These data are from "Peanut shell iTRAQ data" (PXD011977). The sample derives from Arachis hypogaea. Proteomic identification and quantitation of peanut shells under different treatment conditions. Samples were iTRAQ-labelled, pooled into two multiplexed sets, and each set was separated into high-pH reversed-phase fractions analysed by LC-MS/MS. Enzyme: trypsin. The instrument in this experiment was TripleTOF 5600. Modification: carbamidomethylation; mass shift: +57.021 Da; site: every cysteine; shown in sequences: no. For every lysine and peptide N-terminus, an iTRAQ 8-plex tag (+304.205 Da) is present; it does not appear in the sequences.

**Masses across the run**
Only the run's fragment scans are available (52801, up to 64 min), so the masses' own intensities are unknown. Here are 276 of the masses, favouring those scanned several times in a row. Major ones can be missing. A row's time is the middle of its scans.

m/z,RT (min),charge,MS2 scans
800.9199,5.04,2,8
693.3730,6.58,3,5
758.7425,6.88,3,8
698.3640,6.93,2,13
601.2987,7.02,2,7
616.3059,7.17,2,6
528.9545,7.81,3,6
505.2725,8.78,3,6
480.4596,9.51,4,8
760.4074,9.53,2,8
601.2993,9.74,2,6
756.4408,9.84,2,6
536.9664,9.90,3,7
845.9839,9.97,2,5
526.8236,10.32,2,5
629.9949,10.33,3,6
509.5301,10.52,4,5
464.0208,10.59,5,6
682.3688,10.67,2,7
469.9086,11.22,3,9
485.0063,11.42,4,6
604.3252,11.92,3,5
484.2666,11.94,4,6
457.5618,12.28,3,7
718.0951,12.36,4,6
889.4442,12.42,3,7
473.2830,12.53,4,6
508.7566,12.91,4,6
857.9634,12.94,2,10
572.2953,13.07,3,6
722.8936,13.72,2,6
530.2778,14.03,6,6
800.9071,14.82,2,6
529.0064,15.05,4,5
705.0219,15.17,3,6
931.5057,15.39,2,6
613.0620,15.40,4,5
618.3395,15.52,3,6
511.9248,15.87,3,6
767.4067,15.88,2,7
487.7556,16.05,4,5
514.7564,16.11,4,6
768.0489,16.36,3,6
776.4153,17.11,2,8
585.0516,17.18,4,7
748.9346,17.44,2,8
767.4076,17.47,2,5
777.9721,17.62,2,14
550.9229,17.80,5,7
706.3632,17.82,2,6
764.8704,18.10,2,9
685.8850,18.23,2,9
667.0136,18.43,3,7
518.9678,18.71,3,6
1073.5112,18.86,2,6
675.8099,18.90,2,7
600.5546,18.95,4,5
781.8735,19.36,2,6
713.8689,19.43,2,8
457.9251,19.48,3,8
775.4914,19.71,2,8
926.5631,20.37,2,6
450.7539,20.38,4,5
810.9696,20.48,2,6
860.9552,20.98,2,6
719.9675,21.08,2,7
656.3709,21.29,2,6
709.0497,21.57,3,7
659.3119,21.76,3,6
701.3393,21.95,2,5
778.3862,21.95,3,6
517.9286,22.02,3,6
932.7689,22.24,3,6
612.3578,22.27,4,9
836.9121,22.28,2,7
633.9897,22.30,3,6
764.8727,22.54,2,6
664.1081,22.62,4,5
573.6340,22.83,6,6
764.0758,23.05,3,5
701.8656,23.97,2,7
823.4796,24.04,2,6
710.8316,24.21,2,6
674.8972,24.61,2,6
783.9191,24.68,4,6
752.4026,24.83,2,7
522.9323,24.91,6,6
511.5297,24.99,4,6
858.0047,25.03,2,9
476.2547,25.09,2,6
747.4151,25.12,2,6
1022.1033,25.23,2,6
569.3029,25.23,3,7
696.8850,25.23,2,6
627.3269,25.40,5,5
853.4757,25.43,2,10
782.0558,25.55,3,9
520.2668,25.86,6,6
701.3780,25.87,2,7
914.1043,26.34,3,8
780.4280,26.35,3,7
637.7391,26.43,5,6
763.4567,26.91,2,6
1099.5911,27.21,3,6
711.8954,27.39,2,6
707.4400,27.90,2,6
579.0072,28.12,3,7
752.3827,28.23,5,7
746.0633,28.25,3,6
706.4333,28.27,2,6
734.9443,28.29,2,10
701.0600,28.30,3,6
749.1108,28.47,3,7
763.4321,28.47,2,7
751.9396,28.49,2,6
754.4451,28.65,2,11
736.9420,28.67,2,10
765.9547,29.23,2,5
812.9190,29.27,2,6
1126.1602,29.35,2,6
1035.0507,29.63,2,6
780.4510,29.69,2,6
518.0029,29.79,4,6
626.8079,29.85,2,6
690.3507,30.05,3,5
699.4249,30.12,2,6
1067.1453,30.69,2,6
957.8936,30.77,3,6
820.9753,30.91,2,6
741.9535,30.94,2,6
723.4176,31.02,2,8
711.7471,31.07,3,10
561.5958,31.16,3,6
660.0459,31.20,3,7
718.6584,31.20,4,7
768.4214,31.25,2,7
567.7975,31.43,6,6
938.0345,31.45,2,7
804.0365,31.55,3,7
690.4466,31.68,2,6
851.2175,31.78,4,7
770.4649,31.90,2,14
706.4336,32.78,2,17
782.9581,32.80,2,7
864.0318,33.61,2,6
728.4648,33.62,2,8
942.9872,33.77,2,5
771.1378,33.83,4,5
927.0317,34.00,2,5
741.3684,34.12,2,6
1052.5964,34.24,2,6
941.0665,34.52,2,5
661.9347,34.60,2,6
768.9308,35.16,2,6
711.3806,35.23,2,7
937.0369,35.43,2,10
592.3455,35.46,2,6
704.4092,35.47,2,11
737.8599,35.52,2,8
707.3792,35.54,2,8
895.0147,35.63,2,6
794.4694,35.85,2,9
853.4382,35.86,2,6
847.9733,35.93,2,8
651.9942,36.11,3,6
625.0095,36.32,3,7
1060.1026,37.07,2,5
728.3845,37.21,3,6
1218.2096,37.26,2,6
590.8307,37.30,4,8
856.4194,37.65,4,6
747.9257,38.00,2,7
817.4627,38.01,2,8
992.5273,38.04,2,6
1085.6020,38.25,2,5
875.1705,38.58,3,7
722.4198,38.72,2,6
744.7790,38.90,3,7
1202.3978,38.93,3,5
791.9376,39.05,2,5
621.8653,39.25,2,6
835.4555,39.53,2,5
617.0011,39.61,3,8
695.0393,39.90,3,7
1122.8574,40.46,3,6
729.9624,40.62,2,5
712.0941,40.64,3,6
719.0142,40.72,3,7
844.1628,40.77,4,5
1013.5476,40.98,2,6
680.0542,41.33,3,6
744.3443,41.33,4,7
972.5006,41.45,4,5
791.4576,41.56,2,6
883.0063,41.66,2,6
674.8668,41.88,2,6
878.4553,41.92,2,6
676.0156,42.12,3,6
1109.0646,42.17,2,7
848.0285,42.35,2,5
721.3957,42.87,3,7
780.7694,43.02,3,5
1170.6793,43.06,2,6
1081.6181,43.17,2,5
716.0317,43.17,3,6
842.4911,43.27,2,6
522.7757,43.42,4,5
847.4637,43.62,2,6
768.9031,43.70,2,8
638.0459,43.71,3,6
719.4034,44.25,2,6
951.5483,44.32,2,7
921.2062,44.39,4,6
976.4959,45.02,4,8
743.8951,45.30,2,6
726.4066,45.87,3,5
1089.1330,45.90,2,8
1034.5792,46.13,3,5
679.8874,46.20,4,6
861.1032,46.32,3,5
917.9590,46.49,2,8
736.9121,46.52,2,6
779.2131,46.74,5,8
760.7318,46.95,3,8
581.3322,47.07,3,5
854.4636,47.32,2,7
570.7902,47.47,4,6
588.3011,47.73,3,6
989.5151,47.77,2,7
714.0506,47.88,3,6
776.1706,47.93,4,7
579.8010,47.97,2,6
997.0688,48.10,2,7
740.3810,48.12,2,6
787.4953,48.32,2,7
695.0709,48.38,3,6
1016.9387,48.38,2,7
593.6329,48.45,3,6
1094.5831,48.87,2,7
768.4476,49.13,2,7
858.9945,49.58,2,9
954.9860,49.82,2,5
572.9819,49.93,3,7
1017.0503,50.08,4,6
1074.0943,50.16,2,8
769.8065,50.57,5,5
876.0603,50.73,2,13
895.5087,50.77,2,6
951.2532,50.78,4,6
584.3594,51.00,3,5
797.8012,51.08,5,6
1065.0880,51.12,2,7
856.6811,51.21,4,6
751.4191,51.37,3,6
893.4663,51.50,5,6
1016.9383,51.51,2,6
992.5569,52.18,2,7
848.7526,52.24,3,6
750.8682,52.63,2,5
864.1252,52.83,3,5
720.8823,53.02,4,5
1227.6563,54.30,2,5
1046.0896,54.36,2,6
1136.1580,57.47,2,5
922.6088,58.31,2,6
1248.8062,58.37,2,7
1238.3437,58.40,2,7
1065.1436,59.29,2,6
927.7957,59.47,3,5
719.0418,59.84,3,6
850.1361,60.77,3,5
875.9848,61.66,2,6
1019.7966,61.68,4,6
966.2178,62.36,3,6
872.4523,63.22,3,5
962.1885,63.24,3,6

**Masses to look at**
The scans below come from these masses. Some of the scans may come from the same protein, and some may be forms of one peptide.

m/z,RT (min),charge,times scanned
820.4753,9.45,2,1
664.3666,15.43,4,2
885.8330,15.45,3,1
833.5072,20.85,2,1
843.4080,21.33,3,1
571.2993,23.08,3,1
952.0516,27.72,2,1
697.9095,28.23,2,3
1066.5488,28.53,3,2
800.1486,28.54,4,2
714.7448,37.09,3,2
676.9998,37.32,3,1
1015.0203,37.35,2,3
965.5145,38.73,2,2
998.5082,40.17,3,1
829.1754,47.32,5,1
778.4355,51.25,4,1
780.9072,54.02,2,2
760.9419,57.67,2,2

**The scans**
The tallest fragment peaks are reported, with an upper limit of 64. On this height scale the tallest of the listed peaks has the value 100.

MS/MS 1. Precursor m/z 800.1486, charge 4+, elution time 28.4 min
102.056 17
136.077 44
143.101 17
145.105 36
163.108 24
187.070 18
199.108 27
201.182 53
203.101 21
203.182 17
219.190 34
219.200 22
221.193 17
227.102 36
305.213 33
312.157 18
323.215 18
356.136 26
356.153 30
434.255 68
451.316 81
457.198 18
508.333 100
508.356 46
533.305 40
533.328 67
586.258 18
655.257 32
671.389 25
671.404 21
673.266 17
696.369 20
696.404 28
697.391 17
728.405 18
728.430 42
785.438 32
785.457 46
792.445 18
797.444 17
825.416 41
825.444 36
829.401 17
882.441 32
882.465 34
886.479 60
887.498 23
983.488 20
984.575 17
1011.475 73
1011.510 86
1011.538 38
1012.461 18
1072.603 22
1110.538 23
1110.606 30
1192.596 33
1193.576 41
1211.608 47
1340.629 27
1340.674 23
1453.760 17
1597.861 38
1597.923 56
Identified fragments:
102.06,Imm-E
136.08,Imm-Y
305.21,cleaved tag
434.26,b1
451.32,y1
508.33,y2
533.33,b2
671.40,y3
673.27,internal PEETES
728.43,y4
785.44,y5
825.42,b4
829.40,y13²⁺
882.44,b5
886.48,y6
1011.51,b6
1072.60,y8
1193.58,b8-H2O
1211.61,b8
1340.67,b9
1453.76,b10
Proposed peptides: {"EVYEGEVTELSPEETESVTGGYGK": 0.99}
From: RuvB-like helicase (Ahy_B09g094897, A0A444XCD3)

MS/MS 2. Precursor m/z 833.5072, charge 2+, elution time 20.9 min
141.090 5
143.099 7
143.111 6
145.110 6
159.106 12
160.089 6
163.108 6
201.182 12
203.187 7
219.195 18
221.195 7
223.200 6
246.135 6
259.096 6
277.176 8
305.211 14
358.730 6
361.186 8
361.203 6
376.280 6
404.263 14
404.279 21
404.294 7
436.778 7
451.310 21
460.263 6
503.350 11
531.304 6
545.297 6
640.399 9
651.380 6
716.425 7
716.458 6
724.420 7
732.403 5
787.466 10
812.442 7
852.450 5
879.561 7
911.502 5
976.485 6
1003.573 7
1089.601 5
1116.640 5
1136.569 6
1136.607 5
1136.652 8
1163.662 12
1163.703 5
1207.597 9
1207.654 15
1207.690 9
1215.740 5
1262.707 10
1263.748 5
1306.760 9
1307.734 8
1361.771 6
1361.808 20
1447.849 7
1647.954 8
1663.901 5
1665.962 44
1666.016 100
Identified fragments:
305.21,cleaved tag
376.28,a1
404.28,b1
451.31,y1
503.35,b2
640.40,b3
787.47,b4
879.56,y5
1116.64,b7
1163.66,y7
1262.71,y8
Proposed peptides: {"VVHFSELVK": 0.99}
From: NAD-dependent epimerase/dehydratase domain-containing protein (Ahy_B03g065406, A0A445A1J4)

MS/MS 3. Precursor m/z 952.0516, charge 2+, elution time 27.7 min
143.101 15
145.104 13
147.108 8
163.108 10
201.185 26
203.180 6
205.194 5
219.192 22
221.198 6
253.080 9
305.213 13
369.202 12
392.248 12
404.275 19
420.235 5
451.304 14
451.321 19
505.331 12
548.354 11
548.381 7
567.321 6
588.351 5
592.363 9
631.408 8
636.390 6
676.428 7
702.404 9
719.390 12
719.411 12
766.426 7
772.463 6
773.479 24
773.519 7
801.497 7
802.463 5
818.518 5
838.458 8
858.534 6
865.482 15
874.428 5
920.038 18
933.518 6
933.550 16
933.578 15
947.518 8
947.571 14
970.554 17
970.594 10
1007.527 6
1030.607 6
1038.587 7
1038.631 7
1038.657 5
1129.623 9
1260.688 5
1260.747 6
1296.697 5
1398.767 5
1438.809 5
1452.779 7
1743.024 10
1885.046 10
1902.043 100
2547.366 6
Identified fragments:
305.21,cleaved tag
392.25,b1
451.32,y1
505.33,b2
592.36,b3
772.46,y4
818.52,b5
933.55,b6
970.55,y6
1030.61,b7
1398.77,y10
1452.78,b11
Proposed peptides: {"SLSLLDPTYASK": 0.99}
From: dolichyl-diphosphooligosaccharide--protein glycotransferase (Ahy_B04g069046, A0A444ZBI0)

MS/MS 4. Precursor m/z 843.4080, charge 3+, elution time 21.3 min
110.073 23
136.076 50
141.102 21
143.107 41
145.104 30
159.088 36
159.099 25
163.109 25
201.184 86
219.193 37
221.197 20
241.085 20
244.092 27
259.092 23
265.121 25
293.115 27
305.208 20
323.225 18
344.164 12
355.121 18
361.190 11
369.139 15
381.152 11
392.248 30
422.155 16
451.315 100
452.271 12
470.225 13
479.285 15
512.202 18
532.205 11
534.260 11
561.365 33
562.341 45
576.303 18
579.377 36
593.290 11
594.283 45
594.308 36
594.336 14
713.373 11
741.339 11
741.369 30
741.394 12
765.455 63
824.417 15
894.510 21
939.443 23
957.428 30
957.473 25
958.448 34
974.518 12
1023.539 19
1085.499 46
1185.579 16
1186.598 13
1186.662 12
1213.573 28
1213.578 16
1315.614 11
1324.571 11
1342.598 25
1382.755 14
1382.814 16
Identified fragments:
136.08,Imm-Y
244.09,internal DQ
259.09,internal EE
293.12,internal EY
392.25,b1
422.16,internal EYE
451.32,y1
479.29,b2
561.37,y2-H2O
562.34,y2-NH3
576.30,b3-H2O
579.38,y2
594.31,b3
713.37,a4
741.37,b4
765.46,y3
824.42,b5-H2O
894.51,y4
939.44,b6-H2O
957.43,b6
1023.54,y5
1085.50,b7
1186.60,y6
1213.57,b8
1324.57,b9-H2O
1342.60,b9
Proposed peptides: {"SSDFTDQQEYEEWQK": 0.99}
From: MHD1 domain-containing protein (Ahy_A10g048258, A0A445B4M7)

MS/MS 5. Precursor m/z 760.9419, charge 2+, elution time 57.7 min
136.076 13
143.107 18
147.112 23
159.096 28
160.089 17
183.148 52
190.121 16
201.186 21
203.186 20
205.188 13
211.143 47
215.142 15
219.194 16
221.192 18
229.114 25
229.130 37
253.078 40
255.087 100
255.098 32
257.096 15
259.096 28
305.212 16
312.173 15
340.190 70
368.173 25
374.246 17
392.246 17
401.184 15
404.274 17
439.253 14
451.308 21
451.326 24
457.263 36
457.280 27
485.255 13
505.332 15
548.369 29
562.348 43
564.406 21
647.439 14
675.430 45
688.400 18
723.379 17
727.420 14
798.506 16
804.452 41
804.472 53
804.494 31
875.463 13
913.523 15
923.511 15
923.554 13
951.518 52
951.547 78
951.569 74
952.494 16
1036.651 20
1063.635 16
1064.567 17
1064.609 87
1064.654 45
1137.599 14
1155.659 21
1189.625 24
Identified fragments:
229.11,y2-H2O
305.21,cleaved tag
392.25,b1
439.25,y4-H2O
457.26,y4
505.33,b2
562.35,b3
647.44,a4
675.43,b4
804.47,b5
951.55,b6
1064.61,b7
Proposed peptides: {"SLGLEFIPLEV": 0.50, "SLGIEFIPLEV": 0.50}
From: NAD-dependent epimerase/dehydratase domain-containing protein (Ahy_B03g065406, A0A445A1J4)

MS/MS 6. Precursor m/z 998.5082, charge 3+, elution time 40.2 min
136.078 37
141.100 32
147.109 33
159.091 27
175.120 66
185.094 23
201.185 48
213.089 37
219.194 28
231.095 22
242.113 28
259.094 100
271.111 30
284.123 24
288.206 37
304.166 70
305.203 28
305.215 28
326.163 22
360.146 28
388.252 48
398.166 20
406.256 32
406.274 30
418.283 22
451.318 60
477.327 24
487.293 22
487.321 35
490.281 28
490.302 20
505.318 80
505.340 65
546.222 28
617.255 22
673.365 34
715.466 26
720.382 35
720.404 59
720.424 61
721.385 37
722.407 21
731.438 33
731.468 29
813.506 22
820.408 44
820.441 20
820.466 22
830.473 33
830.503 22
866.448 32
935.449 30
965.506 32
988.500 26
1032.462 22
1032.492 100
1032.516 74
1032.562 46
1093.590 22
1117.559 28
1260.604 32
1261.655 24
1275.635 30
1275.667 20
Identified fragments:
175.12,y1
406.26,b1
477.33,a2
487.29,y5
487.32,b2-H2O
546.22,internal PDFGE
617.26,internal PDFGEA
673.37,y7
715.47,b4
820.44,y8
830.50,b5
935.45,y9
1032.52,y10
1117.56,b8
1260.60,y12
1275.64,b10
Proposed peptides: {"TVPLDGDDSATEEVLDPDFGEAAIGR": 0.90}
From: Alkaline/neutral invertase (Ahy_B03g063542, A0A444ZXI2)

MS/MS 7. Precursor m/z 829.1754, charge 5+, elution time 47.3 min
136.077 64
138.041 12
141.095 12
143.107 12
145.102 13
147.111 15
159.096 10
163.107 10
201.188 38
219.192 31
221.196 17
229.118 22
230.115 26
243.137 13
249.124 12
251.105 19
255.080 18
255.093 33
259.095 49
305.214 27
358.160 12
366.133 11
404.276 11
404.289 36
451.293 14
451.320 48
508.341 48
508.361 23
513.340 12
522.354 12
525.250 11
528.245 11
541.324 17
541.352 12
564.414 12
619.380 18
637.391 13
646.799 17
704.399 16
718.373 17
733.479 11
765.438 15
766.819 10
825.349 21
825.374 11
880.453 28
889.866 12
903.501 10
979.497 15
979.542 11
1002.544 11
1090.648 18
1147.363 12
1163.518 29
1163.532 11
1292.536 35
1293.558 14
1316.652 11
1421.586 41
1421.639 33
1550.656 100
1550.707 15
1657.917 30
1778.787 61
Identified fragments:
136.08,Imm-Y
305.21,cleaved tag
358.16,internal EEV
404.28,b1
451.32,y1
508.34,y2
513.34,a2
619.38,y3-NH3
646.80,b9²⁺
704.40,b3
765.44,y4
766.82,b11-H2O²⁺
825.37,b12²⁺
880.45,y5
979.54,y6
1163.53,b8
1316.65,y9
1421.59,b10
1550.66,b11
1778.79,b13
Proposed peptides: {"VHYGDGDDEEEVELEEFYDYSSSYVDEQGK isolated at M+1": 0.90}
From: C2H2-type domain-containing protein (Ahy_A06g030315, A0A445CVW7)

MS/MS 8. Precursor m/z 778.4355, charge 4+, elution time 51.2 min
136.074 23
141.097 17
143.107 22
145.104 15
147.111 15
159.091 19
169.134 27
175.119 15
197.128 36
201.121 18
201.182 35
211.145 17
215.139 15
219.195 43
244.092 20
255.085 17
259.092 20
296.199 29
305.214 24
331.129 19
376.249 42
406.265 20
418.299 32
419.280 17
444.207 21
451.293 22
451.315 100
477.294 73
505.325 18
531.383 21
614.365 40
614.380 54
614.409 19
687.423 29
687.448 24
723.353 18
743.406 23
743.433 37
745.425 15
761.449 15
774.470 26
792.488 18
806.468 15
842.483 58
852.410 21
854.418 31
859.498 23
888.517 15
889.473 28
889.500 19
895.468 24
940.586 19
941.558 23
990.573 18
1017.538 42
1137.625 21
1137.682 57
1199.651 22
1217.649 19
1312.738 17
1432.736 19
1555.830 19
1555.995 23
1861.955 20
Identified fragments:
136.07,Imm-Y
305.21,cleaved tag
376.25,b1
444.21,internal LSN[+0.9840]Q
451.32,y1
477.29,b2
614.38,y2
687.42,b4
743.43,y3
774.47,b5
842.48,y4
889.50,b6
941.56,y5
1017.54,b7
1137.68,y7
1199.65,b9-H2O
1217.65,b9
1312.74,b10-H2O
Proposed peptides: {"ATPLSN[+0.9840]QVTISLSNELPVVVEYK": 0.80, "ATPLSNQ[+0.9840]VTISLSNELPVVVEYK": 0.15}
From: DNA sliding clamp PCNA (Ahy_A06g026732, A0A445CLH1)

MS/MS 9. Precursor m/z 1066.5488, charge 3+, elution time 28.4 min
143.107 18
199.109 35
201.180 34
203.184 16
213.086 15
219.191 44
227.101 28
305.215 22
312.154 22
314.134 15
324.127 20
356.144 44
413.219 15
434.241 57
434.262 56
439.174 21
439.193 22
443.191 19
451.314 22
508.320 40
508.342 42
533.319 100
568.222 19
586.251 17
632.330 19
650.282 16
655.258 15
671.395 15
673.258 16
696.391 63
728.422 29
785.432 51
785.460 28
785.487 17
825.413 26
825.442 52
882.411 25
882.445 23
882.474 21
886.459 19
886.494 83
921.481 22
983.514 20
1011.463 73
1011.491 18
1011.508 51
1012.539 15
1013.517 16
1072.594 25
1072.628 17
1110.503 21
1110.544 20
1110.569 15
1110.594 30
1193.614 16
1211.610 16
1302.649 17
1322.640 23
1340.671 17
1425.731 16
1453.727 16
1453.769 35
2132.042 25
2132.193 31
Same neutral mass as scan 1, in a different charge state and at about the same time. Recurring here: that scan's b9, y1, y2, y3, y4, y5, y6 and y8.
Identified fragments:
305.22,cleaved tag
314.13,internal SPE
356.14,internal PEE
434.26,b1
451.31,y1
508.34,y2
533.32,b2
671.40,y3
696.39,b3
728.42,y4
785.43,y5
825.44,b4
882.45,b5
886.49,y6
1011.49,b6
1072.59,y8
1110.57,b7
1193.61,b8-H2O
1211.61,b8
1322.64,b9-H2O
1340.67,b9
1453.73,b10
Proposed peptides: {"EVYEGEVTELSPEETESVTGGYGK": 0.99}
From: RuvB-like helicase (Ahy_B09g094897, A0A444XCD3)

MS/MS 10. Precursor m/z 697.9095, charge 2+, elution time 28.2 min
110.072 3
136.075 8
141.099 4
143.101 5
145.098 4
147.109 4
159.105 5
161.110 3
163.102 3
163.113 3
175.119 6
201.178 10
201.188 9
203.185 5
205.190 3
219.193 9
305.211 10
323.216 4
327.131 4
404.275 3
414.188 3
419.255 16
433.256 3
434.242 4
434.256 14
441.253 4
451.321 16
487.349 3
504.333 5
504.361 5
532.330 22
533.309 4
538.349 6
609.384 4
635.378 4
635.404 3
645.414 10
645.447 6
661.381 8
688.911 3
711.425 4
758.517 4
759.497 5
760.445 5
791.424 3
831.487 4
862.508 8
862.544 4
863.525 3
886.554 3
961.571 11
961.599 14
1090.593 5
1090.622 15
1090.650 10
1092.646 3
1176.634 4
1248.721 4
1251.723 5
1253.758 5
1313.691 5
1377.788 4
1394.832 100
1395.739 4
Identified fragments:
136.08,Imm-Y
175.12,y1
305.21,cleaved tag
434.26,b1
635.38,y5
661.38,b3
688.91,precursor-H2O²⁺
760.45,b4
831.49,b5
862.51,y7
961.57,y8
1090.62,b7-NH3
1394.83,precursor
Proposed peptides: {"EVQVAYLLR": 0.99}
From: chorismate mutase (Ahy_B10g105611, A0A444X8F9)

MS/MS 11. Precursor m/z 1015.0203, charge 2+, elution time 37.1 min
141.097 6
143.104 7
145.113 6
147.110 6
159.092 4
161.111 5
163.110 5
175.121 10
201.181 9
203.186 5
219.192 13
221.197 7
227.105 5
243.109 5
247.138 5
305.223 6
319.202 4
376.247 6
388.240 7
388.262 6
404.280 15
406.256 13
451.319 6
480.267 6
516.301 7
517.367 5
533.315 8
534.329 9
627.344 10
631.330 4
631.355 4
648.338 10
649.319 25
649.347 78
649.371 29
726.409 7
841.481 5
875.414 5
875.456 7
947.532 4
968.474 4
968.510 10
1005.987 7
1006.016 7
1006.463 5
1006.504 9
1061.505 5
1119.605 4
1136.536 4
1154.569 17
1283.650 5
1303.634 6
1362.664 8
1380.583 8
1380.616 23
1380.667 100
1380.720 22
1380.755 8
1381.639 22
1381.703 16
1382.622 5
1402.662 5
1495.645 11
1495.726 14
Identified fragments:
159.09,Imm-W
175.12,y1
227.11,internal PE
243.11,internal NQ
406.26,b1
480.27,y4
516.30,b2-H2O
534.33,b2
631.33,b3-H2O
649.35,b3
726.41,y6
875.46,b5
968.51,y8
1006.02,precursor-H2O²⁺
1006.50,precursor-NH3²⁺
1061.51,b6
1154.57,y9
1283.65,y10
1303.63,b8
1362.66,y11-H2O
1380.67,y11
1495.73,y12
Proposed peptides: {"TQDPEWNQVFAFSR": 0.99}
From: C2 domain-containing protein (Ahy_A02g010083, A0A445EJ13)

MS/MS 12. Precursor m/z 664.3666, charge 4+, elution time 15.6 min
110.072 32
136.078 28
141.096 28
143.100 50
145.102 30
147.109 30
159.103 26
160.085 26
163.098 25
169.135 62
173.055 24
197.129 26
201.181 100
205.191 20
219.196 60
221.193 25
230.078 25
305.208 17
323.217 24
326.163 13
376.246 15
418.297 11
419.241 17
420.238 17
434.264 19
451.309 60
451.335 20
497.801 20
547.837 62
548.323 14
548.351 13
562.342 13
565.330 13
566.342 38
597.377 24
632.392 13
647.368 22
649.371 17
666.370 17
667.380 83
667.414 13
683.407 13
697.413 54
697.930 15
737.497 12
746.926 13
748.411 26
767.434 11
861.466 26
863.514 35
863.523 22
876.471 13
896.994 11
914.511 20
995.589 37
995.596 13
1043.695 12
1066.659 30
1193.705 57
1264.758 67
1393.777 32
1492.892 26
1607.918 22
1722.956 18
Identified fragments:
547.84,b4²⁺
566.34,y2
597.38,b5²⁺
649.37,y3-H2O
667.38,y3
697.41,b7²⁺
863.51,y5
995.60,b3
1264.76,b6
1492.89,b8
Proposed peptides: {"KEEVVAEVNGGAPVTDK": 0.99}
From: Selenoprotein H (Ahy_A06g030326, A0A445CVW9)

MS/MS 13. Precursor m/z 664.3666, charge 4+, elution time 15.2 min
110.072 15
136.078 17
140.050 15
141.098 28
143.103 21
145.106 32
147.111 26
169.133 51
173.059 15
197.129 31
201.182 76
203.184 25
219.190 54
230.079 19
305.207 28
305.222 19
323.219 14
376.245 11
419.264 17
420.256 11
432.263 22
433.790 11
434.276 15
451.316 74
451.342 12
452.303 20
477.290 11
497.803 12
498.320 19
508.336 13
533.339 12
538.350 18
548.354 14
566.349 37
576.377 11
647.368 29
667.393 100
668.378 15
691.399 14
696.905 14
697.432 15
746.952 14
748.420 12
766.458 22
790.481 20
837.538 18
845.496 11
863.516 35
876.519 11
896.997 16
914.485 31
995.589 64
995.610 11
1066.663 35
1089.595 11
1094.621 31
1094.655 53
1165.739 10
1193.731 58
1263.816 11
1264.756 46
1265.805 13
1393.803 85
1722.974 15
Same precursor as scan 12 and at about the same time. The peaks in common include scan 12's b3, b6, y2, y3 and y5.
Identified fragments:
432.26,y5²⁺
433.79,b2²⁺
451.32,y1
566.35,y2
667.39,y3
746.95,b8²⁺
766.46,y4
845.50,y5-H2O
863.52,y5
995.59,b3
1066.66,a4
1094.66,b4
1165.74,a5
1193.73,b5
1264.76,b6
1393.80,b7
Proposed peptides: {"KEEVVAEVNGGAPVTDK": 0.99}
From: Selenoprotein H (Ahy_A06g030326, A0A445CVW9)

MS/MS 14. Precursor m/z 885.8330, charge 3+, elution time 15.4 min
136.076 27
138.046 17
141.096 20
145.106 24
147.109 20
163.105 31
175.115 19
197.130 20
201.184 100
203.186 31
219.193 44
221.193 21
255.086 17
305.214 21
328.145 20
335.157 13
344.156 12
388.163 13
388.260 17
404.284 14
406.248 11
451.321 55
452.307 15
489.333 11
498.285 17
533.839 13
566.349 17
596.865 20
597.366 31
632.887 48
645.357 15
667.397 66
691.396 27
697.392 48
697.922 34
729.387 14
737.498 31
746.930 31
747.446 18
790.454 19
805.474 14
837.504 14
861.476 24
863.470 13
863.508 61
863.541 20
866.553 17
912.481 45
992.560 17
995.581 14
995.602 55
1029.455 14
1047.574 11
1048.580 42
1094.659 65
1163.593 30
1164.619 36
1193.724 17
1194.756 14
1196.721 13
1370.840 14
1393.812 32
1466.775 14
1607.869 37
Against scan 12, this peptide measures about 1.04 Da heavier. The peaks in common include that scan's b3, b5²⁺, y2, y3 and y5.
Identified fragments:
305.21,cleaved tag
451.32,y1
566.35,y2
597.37,b5²⁺
632.89,b6²⁺
667.40,y3
861.48,b11²⁺
863.51,y5
866.55,b2
995.60,b3
1048.58,y8
1094.66,b4
1193.72,b5
1393.81,b7
Proposed peptides: {"KEEVVAEVN[+0.9840]GGAPVTDK": 0.90}
From: Selenoprotein H (Ahy_A06g030326, A0A445CVW9)

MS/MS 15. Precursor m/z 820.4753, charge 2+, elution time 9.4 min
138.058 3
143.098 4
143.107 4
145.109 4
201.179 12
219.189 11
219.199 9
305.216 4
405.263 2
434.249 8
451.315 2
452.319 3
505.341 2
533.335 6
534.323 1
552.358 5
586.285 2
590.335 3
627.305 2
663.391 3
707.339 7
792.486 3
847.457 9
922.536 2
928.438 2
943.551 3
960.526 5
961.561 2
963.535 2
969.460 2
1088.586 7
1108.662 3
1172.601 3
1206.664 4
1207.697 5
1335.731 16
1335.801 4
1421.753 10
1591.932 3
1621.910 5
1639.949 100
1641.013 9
Identified fragments:
434.25,b1
451.32,y1
552.36,y2
590.34,b3
663.39,y3-NH3
847.46,b5
922.54,y5
960.53,b6
1088.59,b7
1172.60,b8-NH3
1206.66,y8
Proposed peptides: {"EVGQEIQTK": 0.99}
From: Oleosin Ara h 10.0101 (Ahy_A06g029932, Q647G5)

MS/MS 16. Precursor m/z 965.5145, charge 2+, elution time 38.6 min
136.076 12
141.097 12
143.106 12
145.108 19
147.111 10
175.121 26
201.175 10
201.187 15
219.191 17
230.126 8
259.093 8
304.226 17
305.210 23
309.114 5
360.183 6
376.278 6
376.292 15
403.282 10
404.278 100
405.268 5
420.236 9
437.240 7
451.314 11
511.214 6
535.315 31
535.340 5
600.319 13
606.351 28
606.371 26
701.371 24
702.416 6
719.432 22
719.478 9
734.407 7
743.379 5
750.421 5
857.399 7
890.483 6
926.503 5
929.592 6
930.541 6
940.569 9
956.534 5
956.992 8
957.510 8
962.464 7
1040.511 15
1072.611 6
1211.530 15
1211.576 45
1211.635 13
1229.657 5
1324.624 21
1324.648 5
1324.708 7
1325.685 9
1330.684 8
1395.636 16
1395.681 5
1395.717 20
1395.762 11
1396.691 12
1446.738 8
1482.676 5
Identified fragments:
136.08,Imm-Y
305.21,cleaved tag
535.32,b2
606.35,b3
719.43,b4
1324.71,b9
Proposed peptides: {"MVALPPTFYRQFR": 0.90}
From: Replication protein A 70 kDa DNA-binding subunit B/D first OB fold domain-containing protein (Ahy_A02g008750, A0A445EFS6)

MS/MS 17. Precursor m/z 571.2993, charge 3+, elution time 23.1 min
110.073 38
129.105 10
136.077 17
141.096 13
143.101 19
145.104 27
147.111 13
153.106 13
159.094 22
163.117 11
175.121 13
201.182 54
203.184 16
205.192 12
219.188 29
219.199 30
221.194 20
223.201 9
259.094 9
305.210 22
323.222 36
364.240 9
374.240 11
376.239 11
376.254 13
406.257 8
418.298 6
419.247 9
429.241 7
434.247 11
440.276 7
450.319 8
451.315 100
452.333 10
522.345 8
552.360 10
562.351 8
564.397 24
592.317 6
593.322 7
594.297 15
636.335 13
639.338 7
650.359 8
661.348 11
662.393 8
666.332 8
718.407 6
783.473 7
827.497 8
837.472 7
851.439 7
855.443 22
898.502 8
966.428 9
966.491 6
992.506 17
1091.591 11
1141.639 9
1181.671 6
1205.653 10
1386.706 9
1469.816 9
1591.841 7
Identified fragments:
136.08,Imm-Y
305.21,cleaved tag
406.26,b1
451.32,y1
522.35,y2
562.35,b3
Proposed peptides: {"TGVFTGCYAK": 0.90}
From: leucine--tRNA ligase (Ahy_B01g056063, A0A445AXX8)

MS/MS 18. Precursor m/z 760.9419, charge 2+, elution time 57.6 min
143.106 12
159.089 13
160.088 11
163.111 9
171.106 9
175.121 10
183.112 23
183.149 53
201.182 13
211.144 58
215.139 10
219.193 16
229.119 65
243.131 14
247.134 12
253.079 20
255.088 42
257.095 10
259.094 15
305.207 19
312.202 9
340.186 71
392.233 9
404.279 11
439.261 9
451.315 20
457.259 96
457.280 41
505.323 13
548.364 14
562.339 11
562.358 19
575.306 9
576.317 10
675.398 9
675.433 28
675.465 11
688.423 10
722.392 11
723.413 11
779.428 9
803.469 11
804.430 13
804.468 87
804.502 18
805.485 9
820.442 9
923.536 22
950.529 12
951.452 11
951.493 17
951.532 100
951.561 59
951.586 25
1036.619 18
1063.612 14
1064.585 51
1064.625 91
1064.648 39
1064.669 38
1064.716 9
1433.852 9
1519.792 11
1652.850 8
Identified fragments:
229.12,y2-H2O
305.21,cleaved tag
392.23,b1
439.26,y4-H2O
457.26,y4
505.32,b2
562.36,b3
675.43,b4
804.47,b5
923.54,a6
951.53,b6
1036.62,a7
1064.63,b7
Proposed peptides: {"SLGLEFIPLEV": 0.50, "SLGIEFIPLEV": 0.50}
From: NAD-dependent epimerase/dehydratase domain-containing protein (Ahy_B03g065406, A0A445A1J4)

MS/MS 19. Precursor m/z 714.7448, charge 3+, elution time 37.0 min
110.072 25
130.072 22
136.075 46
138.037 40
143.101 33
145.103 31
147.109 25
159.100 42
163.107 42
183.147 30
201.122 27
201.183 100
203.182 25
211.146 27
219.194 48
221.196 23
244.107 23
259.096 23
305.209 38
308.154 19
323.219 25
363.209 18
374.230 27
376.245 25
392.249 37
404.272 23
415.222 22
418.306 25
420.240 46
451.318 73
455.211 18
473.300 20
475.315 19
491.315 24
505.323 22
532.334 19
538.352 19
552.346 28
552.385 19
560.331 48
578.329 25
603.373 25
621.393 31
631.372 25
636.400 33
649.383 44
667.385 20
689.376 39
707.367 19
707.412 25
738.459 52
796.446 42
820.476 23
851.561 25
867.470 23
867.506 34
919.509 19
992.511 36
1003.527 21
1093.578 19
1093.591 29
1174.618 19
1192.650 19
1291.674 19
Identified fragments:
392.25,a1
415.22,internal DTVV
420.24,b1
451.32,y1
505.32,a2
689.38,b4-H2O
738.46,y4
820.48,b5
851.56,y5
992.51,b7
1093.58,b8
1174.62,b9-H2O
1192.65,b9
Proposed peptides: {"DLSSIGDTVVISVTK": 0.99}
From: DNA sliding clamp PCNA (Ahy_A06g026732, A0A445CLH1)

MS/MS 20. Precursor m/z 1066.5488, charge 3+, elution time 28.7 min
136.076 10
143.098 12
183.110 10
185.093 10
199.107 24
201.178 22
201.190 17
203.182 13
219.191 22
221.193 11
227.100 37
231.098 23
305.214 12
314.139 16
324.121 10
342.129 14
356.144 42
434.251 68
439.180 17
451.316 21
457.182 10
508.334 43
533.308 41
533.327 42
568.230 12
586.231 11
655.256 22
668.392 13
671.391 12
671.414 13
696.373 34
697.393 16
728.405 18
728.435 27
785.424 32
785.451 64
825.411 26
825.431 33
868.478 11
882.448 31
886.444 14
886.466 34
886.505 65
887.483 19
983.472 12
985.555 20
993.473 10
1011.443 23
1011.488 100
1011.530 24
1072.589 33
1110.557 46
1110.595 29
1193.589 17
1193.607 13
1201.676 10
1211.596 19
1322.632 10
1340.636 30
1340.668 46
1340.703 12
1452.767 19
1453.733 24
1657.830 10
Same precursor as scan 9 and at about the same time. Recurring here: scan 9's b7, b8, b10, y1, y2, y4, y6 and y8.
Identified fragments:
136.08,Imm-Y
185.09,internal SP
199.11,internal PE-CO
227.10,internal PE
231.10,internal TE
305.21,cleaved tag
356.14,internal PEE
434.25,b1
451.32,y1
508.33,y2
533.33,b2
586.23,internal PEETE
668.39,a3
671.41,y3
728.44,y4
785.45,y5
825.43,b4
868.48,y6-H2O
882.45,b5
886.51,y6
985.56,y7
993.47,b6-H2O
1011.49,b6
1072.59,y8
1110.56,b7
1193.61,b8-H2O
1211.60,b8
1322.63,b9-H2O
1340.64,b9
1453.73,b10
1657.83,y13
Proposed peptides: {"EVYEGEVTELSPEETESVTGGYGK": 0.99}
From: RuvB-like helicase (Ahy_B09g094897, A0A444XCD3)

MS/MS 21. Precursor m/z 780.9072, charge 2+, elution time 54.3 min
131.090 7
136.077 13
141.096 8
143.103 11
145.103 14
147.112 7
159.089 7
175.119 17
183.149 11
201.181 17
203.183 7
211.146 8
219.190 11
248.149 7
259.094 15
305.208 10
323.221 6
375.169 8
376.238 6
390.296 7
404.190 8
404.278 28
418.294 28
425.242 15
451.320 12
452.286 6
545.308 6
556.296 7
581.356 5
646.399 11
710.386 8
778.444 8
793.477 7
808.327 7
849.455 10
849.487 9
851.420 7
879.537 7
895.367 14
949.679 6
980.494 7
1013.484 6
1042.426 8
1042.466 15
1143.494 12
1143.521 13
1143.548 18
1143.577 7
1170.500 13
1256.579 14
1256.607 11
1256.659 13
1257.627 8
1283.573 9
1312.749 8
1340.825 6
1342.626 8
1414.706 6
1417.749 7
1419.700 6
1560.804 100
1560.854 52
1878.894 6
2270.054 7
Identified fragments:
175.12,y1
390.30,a1
418.29,b1
581.36,b2
851.42,y7
1143.52,y9
1560.80,precursor
Proposed peptides: {"LYEMFMGPLR": 0.90}
From: leucine--tRNA ligase (Ahy_B01g056063, A0A445AXX8)

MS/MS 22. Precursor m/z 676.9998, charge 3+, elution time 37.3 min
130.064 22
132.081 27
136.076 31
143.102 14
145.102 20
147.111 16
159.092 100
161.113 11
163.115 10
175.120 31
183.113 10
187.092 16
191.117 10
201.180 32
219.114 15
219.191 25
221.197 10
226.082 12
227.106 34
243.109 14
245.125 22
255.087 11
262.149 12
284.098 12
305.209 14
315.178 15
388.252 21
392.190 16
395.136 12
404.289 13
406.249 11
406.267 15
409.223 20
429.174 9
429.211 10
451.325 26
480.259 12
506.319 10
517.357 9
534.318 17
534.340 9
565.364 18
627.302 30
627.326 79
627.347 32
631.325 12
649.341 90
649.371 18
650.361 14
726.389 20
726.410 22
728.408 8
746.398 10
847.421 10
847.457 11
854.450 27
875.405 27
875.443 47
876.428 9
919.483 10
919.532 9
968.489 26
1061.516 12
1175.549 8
Same neutral mass as scan 11, in a different charge state and at about the same time. Shared peaks include that scan's b1, b2, b3, b5, b6, y1, y4 and y8.
Identified fragments:
159.09,Imm-W
175.12,y1
191.12,internal FA-CO
219.11,internal FA
243.11,internal NQ
245.13,y2-NH3
262.15,y2
392.19,y3-NH3
406.27,b1
409.22,y3
480.26,y4
506.32,a2
534.32,b2
627.33,y5
631.33,b3-H2O
649.34,b3
726.39,y6
746.40,b4
854.45,y7
875.44,b5
968.49,y8
1061.52,b6
1175.55,b7
Proposed peptides: {"TQDPEWNQVFAFSR": 0.99}
From: C2 domain-containing protein (Ahy_A02g010083, A0A445EJ13)

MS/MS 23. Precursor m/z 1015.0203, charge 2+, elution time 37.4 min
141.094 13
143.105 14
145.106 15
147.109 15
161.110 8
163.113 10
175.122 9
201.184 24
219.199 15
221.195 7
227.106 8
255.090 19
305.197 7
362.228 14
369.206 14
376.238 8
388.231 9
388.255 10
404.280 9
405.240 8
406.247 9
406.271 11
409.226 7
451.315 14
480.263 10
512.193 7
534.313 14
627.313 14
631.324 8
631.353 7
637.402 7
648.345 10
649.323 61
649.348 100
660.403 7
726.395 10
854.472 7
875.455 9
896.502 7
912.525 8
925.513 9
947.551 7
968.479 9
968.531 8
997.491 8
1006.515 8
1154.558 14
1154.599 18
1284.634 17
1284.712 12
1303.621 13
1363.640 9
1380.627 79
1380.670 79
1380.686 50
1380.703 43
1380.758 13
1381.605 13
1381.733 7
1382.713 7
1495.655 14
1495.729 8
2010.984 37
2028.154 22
The same precursor as scan 11 and at about the same time. Recurring here: that scan's b3, b5, b8, y1, y4, y6, y9 and y11.
Identified fragments:
175.12,y1
409.23,y3
480.26,y4
534.31,b2
627.31,y5
631.32,b3-H2O
649.35,b3
726.40,y6
875.46,b5
968.48,y8
1154.56,y9
1303.62,b8
1363.64,y11-NH3
1380.67,y11
Proposed peptides: {"TQDPEWNQVFAFSR": 0.99}
From: C2 domain-containing protein (Ahy_A02g010083, A0A445EJ13)

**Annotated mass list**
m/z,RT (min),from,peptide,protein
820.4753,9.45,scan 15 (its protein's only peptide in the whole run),EVGQEIQTK,Ahy_A06g029932 (rests on one peptide)
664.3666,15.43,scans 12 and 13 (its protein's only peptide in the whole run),KEEVVAEVNGGAPVTDK,Selenoprotein H (A0A445CVW9) (rests on one peptide)
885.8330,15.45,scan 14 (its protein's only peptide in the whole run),KEEVVAEVN[+0.9840]GGAPVTDK,Selenoprotein H (A0A445CVW9) (rests on one peptide)
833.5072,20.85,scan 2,VVHFSELVK,NAD-dependent epimerase/dehydratase domain-containing protein (A0A445A1J4)
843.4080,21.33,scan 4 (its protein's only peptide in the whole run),SSDFTDQQEYEEWQK,MHD1 domain-containing protein (A0A445B4M7) (rests on one peptide)
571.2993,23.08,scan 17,TGVFTGCYAK,leucine--tRNA ligase (A0A445AXX8)
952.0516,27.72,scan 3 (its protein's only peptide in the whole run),SLSLLDPTYASK,dolichyl-diphosphooligosaccharide--protein glycotransferase (A0A444ZBI0) (rests on one peptide)
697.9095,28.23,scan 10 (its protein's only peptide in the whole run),EVQVAYLLR,chorismate mutase (A0A444X8F9) (rests on one peptide)
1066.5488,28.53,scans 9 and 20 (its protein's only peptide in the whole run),EVYEGEVTELSPEETESVTGGYGK,RuvB-like helicase (A0A444XCD3) (rests on one peptide)
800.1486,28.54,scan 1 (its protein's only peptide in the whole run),EVYEGEVTELSPEETESVTGGYGK,RuvB-like helicase (A0A444XCD3) (rests on one peptide)
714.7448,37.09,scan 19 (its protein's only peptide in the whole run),DLSSIGDTVVISVTK,DNA sliding clamp PCNA (A0A445CLH1) (rests on one peptide)
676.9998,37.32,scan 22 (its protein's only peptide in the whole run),TQDPEWNQVFAFSR,C2 domain-containing protein (A0A445EJ13) (rests on one peptide)
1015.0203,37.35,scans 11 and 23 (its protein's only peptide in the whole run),TQDPEWNQVFAFSR,C2 domain-containing protein (A0A445EJ13) (rests on one peptide)
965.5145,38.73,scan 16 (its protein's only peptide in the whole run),MVALPPTFYRQFR,Replication protein A 70 kDa DNA-binding subunit B/D first OB fold domain-containing protein (A0A445EFS6) (rests on one peptide)
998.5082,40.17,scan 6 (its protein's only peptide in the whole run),TVPLDGDDSATEEVLDPDFGEAAIGR,Alkaline/neutral invertase (A0A444ZXI2) (rests on one peptide)
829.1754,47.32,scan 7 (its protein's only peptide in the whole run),VHYGDGDDEEEVELEEFYDYSSSYVDEQGK isolated at M+1,C2H2-type domain-containing protein (A0A445CVW7) (rests on one peptide)
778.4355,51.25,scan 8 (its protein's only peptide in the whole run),ATPLSN[+0.9840]QVTISLSNELPVVVEYK (site uncertain),DNA sliding clamp PCNA (A0A445CLH1) (rests on one peptide)
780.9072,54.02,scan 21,LYEMFMGPLR,leucine--tRNA ligase (A0A445AXX8)
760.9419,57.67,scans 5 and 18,SLGLEFIPLEV (I or L uncertain),NAD-dependent epimerase/dehydratase domain-containing protein (A0A445A1J4)

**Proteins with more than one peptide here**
- Scans 2, 5 and 18: 2 peptides of NAD-dependent epimerase/dehydratase domain-containing protein (Ahy_B03g065406, A0A445A1J4). These scans cover residues 256-264 and 298-308 of its 325 residues.
- Scans 8 and 19: 2 peptides of DNA sliding clamp PCNA (Ahy_A06g026732, A0A445CLH1). These scans cover residues 150-164 and 218-240 of its 266 residues.
- Scans 17 and 21: 2 peptides of leucine--tRNA ligase (Ahy_B01g056063, A0A445AXX8). These scans cover residues 384-393 and 749-758 of its 967 residues.